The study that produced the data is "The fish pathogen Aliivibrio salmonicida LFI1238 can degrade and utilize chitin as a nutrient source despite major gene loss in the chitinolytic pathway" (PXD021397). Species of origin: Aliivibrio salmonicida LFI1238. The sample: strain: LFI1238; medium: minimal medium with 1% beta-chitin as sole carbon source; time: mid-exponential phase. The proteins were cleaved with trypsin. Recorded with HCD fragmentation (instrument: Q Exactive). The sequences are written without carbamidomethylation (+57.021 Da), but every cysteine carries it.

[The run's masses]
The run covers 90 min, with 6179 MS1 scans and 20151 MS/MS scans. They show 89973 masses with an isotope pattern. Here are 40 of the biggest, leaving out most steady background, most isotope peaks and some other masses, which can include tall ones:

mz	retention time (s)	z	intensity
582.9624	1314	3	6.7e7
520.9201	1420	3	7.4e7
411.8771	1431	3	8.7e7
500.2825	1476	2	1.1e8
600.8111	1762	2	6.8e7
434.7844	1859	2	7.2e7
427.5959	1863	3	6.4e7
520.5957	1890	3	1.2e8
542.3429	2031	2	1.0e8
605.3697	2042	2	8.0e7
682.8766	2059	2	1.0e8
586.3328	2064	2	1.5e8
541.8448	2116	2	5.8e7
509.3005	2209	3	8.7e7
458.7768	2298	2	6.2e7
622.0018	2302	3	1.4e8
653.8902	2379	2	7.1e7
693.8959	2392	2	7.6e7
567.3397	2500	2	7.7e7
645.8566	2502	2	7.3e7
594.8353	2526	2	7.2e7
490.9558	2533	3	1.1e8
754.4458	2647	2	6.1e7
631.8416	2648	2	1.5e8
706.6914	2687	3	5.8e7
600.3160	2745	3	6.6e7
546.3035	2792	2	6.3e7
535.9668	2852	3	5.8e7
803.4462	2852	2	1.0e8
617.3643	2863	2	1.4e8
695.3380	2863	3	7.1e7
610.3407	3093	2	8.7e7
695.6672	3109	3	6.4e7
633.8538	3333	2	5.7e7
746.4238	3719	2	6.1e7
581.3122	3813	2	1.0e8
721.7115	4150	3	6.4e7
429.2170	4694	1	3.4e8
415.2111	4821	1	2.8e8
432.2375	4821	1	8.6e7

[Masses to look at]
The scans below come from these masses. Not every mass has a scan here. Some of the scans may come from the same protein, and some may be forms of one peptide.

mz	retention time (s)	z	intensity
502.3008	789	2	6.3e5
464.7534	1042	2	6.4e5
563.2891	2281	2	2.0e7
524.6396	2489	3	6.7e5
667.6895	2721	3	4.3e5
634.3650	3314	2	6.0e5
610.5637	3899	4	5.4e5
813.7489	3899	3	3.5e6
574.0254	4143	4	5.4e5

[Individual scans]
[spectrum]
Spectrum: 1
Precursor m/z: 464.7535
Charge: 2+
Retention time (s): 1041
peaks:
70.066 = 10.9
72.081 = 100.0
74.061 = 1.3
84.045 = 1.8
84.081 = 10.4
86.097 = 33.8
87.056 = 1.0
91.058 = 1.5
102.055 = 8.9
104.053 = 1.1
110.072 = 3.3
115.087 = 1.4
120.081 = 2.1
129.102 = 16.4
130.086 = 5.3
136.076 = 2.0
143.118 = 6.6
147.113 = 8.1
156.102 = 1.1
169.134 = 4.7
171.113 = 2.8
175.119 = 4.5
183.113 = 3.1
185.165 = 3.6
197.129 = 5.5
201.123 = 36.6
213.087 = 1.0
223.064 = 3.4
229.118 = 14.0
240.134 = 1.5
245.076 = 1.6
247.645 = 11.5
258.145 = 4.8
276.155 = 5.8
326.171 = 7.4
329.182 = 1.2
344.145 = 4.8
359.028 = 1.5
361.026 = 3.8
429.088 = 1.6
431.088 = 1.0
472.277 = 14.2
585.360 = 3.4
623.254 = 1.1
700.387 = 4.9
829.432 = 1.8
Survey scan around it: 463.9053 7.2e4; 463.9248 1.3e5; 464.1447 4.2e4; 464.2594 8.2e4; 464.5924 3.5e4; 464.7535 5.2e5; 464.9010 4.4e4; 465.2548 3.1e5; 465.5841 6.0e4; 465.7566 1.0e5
Fragment ions:
147.113  y1
276.155  y2
472.277  y4
585.360  y5
700.387  y6
829.432  y7
229.118  b2
344.145  b3
129.102  y1-18
130.086  y1-17
258.145  y2-18
201.123  a2
169.134  internal PV-28
197.129  internal PV
245.076  internal ED
326.171  internal DLP
70.066  immonium P
72.081  immonium V
84.045  immonium E-18
84.081  immonium K-17
86.097  immonium L/I
102.055  immonium E
Suggested sequence: VEDLPVEK
Match confidence: 99%

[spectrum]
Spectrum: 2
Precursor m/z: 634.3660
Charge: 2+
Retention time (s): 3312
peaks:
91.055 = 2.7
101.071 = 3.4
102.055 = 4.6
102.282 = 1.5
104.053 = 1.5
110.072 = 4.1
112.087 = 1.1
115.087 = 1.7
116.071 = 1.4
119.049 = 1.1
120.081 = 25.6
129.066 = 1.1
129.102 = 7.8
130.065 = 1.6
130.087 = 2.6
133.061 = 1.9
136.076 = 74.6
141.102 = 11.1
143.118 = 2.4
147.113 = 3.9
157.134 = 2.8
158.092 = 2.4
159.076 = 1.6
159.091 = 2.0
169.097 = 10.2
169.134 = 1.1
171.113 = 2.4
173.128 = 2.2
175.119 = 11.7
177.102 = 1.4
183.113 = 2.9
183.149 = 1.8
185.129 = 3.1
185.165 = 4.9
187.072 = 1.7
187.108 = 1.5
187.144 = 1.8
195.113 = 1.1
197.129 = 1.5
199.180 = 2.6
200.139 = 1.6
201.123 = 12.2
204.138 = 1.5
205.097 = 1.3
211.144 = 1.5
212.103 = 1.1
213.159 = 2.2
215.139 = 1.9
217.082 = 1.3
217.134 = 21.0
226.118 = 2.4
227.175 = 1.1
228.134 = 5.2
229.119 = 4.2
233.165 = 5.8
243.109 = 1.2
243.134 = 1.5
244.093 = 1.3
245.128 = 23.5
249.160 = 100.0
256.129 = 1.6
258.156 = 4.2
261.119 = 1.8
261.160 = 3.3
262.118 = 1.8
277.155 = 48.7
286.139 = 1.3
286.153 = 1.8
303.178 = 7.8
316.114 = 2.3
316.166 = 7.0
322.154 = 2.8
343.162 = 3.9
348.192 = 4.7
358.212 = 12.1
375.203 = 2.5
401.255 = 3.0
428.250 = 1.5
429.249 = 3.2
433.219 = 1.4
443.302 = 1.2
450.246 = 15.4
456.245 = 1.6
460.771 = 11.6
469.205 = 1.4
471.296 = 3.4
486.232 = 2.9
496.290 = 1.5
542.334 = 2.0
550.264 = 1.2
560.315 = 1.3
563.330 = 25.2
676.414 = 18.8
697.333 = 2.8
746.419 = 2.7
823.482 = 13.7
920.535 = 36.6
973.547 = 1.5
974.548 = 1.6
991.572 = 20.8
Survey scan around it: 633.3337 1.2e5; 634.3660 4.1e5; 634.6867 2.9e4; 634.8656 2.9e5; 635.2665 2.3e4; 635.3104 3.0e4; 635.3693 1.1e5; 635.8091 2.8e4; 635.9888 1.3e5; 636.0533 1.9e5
Fragment ions:
175.119  y1
303.178  y3
450.246  y4
563.330  y5
676.414  y6
823.482  y7
920.535  y8
460.771  y8(2+)
991.572  y9
496.290  y9(2+)
277.155  b2
348.192  b3
158.092  y1-17
286.153  y3-17
433.219  y4-17
974.548  y9-17
249.160  a2
101.071  internal GA-28
129.066  internal GA
141.102  internal AP-28
157.134  internal IA-28
169.097  internal AP
177.102  internal FG-28
185.129  internal IA
199.180  internal IL-28
205.097  internal FG
217.134  internal PF-28
227.175  internal IL
233.165  internal FI-28
245.128  internal PF
261.160  internal FI
316.166  internal APF
358.212  internal PFI
429.249  internal IAPF
471.296  internal PFIL
112.087  immonium R-17
120.081  immonium F
136.076  immonium Y
Suggested sequence: YIAPFILFGAR
Match confidence: 99%

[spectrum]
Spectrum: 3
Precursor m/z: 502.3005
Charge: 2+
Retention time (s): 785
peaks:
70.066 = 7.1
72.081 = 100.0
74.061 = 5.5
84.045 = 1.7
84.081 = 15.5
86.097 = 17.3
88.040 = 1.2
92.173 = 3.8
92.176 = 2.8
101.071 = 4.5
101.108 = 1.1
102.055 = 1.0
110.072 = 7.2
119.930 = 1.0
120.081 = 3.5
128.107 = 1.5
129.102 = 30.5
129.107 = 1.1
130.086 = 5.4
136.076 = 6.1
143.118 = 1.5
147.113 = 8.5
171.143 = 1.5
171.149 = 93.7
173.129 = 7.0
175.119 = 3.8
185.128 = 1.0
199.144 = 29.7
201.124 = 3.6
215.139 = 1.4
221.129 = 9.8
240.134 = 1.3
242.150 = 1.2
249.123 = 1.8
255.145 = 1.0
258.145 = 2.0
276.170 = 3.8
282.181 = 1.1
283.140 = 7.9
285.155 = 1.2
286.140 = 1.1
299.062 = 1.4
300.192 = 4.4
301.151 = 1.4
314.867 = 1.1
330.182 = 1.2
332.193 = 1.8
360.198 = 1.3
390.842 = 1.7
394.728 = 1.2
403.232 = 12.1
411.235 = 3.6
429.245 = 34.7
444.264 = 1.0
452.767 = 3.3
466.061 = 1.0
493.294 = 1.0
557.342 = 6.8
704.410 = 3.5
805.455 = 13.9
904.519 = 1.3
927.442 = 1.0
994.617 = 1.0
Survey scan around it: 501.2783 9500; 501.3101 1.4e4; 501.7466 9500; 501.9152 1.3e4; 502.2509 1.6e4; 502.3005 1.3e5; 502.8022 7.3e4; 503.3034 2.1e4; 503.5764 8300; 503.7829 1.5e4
Fragment ions:
147.113  y1
332.193  y3
429.245  y4
557.342  y5
704.410  y6
805.455  y7
403.232  y7(2+)
904.519  y8
452.767  y8(2+)
199.144  b2
300.192  b3
129.102  y1-18
130.086  y1-17
258.145  y2-17
411.235  y4-18
282.181  b3-18
171.149  a2
493.294  parent-18(2+)
173.129  internal VT-28
201.124  internal VT
221.129  internal TF-28
249.123  internal TF
276.170  internal FK
283.140  internal PGQ
70.066  immonium P
72.081  immonium V
74.061  immonium T
84.045  immonium Q-17
84.081  immonium K-17
101.071  immonium Q
101.108  immonium K
120.081  immonium F
Suggested sequence: VVTFKPGQK
Match confidence: 99%

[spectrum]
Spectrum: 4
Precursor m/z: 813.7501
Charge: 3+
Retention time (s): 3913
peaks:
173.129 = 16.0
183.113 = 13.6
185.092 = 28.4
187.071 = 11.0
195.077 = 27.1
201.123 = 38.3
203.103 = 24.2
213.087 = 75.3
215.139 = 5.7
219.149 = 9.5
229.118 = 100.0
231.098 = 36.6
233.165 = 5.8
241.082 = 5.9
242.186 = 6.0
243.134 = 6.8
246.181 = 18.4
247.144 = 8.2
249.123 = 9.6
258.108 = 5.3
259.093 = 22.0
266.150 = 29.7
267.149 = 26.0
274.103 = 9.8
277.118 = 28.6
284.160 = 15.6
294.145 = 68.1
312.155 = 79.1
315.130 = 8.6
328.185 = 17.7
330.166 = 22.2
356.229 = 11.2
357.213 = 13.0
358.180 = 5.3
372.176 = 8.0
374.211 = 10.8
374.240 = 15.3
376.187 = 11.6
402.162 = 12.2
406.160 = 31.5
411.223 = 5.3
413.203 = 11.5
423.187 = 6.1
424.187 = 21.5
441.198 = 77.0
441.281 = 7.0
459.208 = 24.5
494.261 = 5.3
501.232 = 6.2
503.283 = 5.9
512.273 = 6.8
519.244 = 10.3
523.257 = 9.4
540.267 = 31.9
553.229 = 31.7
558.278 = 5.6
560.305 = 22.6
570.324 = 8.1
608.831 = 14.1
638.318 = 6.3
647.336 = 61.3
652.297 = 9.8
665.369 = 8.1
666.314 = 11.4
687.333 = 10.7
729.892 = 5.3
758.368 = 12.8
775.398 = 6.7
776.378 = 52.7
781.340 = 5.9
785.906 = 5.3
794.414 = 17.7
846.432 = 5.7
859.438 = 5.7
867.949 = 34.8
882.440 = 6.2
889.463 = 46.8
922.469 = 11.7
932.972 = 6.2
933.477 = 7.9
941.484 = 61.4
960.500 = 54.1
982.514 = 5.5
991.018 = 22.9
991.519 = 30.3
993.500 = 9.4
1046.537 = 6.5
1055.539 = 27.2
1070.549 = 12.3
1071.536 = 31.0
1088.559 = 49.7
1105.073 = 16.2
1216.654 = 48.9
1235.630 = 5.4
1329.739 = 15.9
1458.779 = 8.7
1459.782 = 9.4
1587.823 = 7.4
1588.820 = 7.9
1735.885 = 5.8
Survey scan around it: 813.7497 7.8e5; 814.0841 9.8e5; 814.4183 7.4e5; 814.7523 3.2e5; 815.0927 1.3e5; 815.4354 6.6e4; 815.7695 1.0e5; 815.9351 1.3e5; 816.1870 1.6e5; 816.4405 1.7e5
Fragment ions:
246.181  y2
374.240  y3
503.283  y4
560.305  y5
647.336  y6
776.378  y7
889.463  y8
960.500  y9
1088.559  y10
1216.654  y11
608.831  y11(2+)
1329.739  y12
665.369  y12(2+)
1458.779  y13
729.892  y13(2+)
1587.823  y14
794.414  y14(2+)
867.949  y15(2+)
941.484  y16(2+)
991.018  y17(2+)
1055.539  y18(2+)
1105.073  y19(2+)
231.098  b2
330.166  b3
459.208  b4
558.278  b5
356.229  y3-18
357.213  y3-17
758.368  y7-18
1070.549  y10-18
1071.536  y10-17
785.906  y14-17(2+)
859.438  y15-17(2+)
932.972  y16-17(2+)
982.514  y17-17(2+)
1046.537  y18-18(2+)
213.087  b2-18
312.155  b3-18
441.198  b4-18
540.267  b5-18
687.333  b6-18
203.103  a2
173.129  internal TV-28
183.113  internal TV-18
187.071  internal GE
201.123  internal TV
215.139  internal EI-28
219.149  internal VF-28
229.118  internal VE
241.082  internal EE-18
242.186  internal IK
243.134  internal EI
247.144  internal VF
249.123  internal FE-28
258.108  internal EQ
259.093  internal EE
274.103  internal ESG
277.118  internal FE
315.130  internal GEQ
328.185  internal VEV
372.176  internal EEI
376.187  internal EVF
402.162  internal SGEQ
406.160  internal FEE
424.187  internal FFE
441.281  internal IKQA
519.244  internal FEEI
523.257  internal EVFF
553.229  internal FFEE
933.477  y16-17(2+) M+1
991.519  y17(2+) M+1
1459.782  y13 M+1
1588.820  y14 M+1
Suggested sequence: ETVEVFFEEIKQALESGEQVK
Match confidence: 99%

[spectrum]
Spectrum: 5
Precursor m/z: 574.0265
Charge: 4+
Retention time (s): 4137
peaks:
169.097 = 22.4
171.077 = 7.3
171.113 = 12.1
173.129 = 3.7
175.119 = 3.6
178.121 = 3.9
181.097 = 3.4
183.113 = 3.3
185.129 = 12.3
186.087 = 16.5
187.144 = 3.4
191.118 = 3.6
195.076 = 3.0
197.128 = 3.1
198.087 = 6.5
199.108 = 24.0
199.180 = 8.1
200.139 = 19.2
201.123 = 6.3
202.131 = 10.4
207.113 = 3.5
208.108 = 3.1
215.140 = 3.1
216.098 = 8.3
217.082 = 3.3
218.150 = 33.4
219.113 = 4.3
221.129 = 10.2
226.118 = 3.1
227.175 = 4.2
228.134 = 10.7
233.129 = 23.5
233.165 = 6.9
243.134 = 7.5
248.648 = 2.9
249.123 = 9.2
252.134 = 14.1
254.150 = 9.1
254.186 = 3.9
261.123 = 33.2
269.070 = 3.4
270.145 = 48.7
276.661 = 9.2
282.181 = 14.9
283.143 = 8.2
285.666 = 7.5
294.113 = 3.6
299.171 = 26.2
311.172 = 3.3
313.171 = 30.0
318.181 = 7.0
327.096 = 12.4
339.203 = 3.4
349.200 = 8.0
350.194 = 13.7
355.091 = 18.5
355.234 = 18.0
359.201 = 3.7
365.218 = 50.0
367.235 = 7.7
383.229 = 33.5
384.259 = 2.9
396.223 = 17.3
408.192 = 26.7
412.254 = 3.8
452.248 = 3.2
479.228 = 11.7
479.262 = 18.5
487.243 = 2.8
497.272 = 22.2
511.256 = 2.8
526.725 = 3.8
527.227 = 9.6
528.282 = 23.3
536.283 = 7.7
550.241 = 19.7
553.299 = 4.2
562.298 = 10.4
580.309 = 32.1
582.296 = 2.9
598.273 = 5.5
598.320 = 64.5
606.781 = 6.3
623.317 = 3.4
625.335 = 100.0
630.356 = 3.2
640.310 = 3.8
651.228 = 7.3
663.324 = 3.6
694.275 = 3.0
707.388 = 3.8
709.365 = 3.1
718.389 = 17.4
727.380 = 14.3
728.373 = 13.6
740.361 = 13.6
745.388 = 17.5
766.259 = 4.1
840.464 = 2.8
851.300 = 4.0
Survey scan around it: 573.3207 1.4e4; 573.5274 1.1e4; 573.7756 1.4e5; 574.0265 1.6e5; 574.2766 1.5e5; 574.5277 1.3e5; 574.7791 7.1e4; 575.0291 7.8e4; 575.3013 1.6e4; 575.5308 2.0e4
Fragment ions: no assignments
Suggested sequence: no peptide assigned

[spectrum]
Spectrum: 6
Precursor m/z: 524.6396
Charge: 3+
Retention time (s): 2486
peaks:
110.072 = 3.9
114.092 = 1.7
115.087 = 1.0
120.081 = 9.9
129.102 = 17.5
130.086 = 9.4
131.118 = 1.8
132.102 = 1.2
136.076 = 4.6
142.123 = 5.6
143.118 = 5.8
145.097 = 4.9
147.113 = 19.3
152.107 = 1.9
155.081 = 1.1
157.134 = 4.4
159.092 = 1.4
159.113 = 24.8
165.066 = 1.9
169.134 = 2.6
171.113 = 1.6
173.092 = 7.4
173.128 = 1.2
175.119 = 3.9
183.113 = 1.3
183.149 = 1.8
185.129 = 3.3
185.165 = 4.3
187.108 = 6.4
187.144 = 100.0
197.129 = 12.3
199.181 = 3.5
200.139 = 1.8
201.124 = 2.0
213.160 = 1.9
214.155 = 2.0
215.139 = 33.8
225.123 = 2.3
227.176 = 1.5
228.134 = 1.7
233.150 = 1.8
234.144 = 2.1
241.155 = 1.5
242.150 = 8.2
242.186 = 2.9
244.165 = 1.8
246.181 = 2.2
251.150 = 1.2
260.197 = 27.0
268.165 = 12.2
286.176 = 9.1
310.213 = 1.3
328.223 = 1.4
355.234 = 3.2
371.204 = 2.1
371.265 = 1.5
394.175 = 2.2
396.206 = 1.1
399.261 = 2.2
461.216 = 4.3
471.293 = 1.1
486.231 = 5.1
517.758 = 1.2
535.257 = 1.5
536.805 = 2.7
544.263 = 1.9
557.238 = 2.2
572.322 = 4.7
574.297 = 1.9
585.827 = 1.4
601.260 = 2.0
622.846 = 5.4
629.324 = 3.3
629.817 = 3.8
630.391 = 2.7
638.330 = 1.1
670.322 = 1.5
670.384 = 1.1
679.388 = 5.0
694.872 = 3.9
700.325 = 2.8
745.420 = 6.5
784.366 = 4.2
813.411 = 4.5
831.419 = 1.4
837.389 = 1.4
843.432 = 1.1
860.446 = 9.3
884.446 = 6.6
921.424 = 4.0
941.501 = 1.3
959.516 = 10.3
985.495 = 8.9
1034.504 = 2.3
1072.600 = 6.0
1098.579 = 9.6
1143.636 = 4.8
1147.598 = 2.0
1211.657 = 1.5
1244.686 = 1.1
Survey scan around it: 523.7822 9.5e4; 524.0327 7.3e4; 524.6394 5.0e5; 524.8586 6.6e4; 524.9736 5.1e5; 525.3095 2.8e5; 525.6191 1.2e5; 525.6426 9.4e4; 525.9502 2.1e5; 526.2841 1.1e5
Fragment ions:
147.113  y1
260.197  y2
630.391  y5
745.420  y6
860.446  y7
959.516  y8
1072.600  y9
536.805  y9(2+)
1143.636  y10
572.322  y10(2+)
1244.686  y11
622.846  y11(2+)
679.388  y12(2+)
215.139  b2
328.223  b3
129.102  y1-18
130.086  y1-17
242.186  y2-18
941.501  y8-18
670.384  y12-18(2+)
197.129  b2-18
310.213  b3-18
187.144  a2
145.097  internal TA-28
155.081  internal TA-18
157.134  internal AL-28
173.092  internal TA
185.129  internal AL
185.165  internal LV-28
199.181  internal LL-28
213.160  internal LV
227.176  internal LL
268.165  internal LTA-18
286.176  internal LTA
371.204  internal DRV
399.261  internal LLTA
486.231  internal VDDR
Suggested sequence: TLLTALVDDRVDIK
Match confidence: 99%
Further peaks fit a co-eluting peptide: SVIQLLHNLYCSK/3 at m/z 525.62, with b2 187.108, y2 234.144, y3 394.175, y4 557.238, y5 670.322, y6 784.366, y7 921.424, y8 1034.504, y9 1147.598

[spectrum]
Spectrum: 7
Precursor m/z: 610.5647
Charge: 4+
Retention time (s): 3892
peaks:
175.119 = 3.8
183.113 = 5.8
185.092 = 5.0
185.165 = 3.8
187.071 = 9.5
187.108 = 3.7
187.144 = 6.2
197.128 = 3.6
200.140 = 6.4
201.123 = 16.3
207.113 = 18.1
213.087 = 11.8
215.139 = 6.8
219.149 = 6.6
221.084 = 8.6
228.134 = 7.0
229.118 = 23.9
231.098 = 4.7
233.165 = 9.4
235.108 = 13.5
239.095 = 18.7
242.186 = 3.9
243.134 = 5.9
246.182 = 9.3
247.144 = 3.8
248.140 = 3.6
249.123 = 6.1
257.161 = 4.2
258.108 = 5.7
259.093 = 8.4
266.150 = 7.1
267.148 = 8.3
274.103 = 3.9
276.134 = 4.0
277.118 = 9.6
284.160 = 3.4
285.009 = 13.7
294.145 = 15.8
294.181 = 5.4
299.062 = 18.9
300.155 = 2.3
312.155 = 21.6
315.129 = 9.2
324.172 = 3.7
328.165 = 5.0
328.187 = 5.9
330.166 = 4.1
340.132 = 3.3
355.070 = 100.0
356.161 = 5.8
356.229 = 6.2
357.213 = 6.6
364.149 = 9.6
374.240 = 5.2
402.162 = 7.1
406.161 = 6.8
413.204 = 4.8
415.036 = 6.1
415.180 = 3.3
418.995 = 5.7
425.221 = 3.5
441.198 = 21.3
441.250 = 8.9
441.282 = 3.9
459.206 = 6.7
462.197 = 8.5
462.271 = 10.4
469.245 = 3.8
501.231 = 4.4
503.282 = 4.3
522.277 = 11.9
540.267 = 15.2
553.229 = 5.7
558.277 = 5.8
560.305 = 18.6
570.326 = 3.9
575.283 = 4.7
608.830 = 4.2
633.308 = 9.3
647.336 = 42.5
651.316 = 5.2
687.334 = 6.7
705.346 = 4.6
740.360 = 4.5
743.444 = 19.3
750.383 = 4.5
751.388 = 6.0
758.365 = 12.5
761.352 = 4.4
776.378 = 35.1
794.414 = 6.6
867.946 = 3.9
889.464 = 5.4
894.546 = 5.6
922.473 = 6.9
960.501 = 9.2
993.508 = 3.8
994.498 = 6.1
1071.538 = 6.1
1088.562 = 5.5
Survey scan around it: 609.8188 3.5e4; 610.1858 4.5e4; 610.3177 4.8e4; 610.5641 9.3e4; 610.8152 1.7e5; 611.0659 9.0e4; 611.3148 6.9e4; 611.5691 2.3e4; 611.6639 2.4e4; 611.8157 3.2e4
The same neutral mass as scan 4, at another charge and at about the same time. Recurring here: that scan's y6, y7, y8, y9, y10, y11(2+), y14(2+) and y15(2+).
Fragment ions:
246.182  y2
374.240  y3
503.282  y4
560.305  y5
647.336  y6
324.172  y6(2+)
776.378  y7
889.464  y8
960.501  y9
1088.562  y10
608.830  y11(2+)
794.414  y14(2+)
867.946  y15(2+)
231.098  b2
330.166  b3
459.206  b4
558.277  b5
705.346  b6
356.229  y3-18
357.213  y3-17
758.365  y7-18
1071.538  y10-17
213.087  b2-18
312.155  b3-18
441.198  b4-18
540.267  b5-18
687.334  b6-18
274.103  internal ESG
315.129  internal GEQ
328.187  internal VEV
402.162  internal SGEQ
406.161  internal FEE
441.282  internal IKQA
553.229  internal FFEE
Suggested sequence: ETVEVFFEEIKQALESGEQVK
Match confidence: 99%

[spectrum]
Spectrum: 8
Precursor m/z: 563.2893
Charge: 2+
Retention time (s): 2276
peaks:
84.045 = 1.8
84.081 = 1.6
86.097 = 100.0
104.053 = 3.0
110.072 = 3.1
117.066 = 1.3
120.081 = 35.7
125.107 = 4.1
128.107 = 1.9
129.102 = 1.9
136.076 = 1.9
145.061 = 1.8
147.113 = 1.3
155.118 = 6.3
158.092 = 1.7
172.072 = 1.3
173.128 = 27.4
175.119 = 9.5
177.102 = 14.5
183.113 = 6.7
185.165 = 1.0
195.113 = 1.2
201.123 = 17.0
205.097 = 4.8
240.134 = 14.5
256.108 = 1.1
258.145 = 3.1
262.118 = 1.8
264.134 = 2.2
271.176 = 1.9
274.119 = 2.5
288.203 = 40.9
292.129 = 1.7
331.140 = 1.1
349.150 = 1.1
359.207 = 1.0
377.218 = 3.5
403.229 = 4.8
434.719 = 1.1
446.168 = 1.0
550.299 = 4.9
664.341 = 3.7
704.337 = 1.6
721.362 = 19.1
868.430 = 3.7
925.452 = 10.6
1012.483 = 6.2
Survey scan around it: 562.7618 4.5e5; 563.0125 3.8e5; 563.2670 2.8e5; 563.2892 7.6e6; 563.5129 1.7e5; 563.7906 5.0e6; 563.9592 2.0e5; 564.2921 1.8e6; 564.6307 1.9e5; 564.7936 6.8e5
Fragment ions:
175.119  y1
288.203  y2
403.229  y3
550.299  y4
664.341  y5
721.362  y6
868.430  y7
434.719  y7(2+)
925.452  y8
1012.483  y9
201.123  b2
258.145  b3
158.092  y1-17
271.176  y2-17
704.337  y6-17
183.113  b2-18
240.134  b3-18
173.128  a2
117.066  internal SG-28
145.061  internal SG
172.072  internal GN
177.102  internal GF-28
205.097  internal GF
262.118  internal NF
274.119  internal SGF-18
292.129  internal SGF
349.150  internal SGFG
86.097  immonium L/I
120.081  immonium F
Suggested sequence: LSGFGNFDLR
Match confidence: 99%

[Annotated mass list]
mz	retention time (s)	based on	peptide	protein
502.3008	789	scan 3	VVTFKPGQK	ihfA
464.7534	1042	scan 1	VEDLPVEK	ihfA
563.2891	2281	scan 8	LSGFGNFDLR	ihfA
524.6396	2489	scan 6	TLLTALVDDRVDIK	Glutathione-regulated potassium-efflux system ancillary protein (B6ER31)
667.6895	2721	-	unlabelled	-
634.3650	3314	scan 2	YIAPFILFGAR	Glutathione-regulated potassium-efflux system ancillary protein (B6ER31)
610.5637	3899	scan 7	ETVEVFFEEIKQALESGEQVK	ihfA
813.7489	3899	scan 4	ETVEVFFEEIKQALESGEQVK	ihfA
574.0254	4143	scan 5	unlabelled	-

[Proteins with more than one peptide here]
- Scans 1, 3, 4, 7 and 8: 4 peptides of Integration host factor subunit alpha (ihfA, B6EN06). These scans cover residues 25-55, 78-86 and 91-98 of its 98 residues.
- Scans 2 and 6: 2 peptides of Glutathione-regulated potassium-efflux system ancillary protein (VSAL_II0407, B6ER31). These scans cover residues 147-157 and 174-187 of its 207 residues.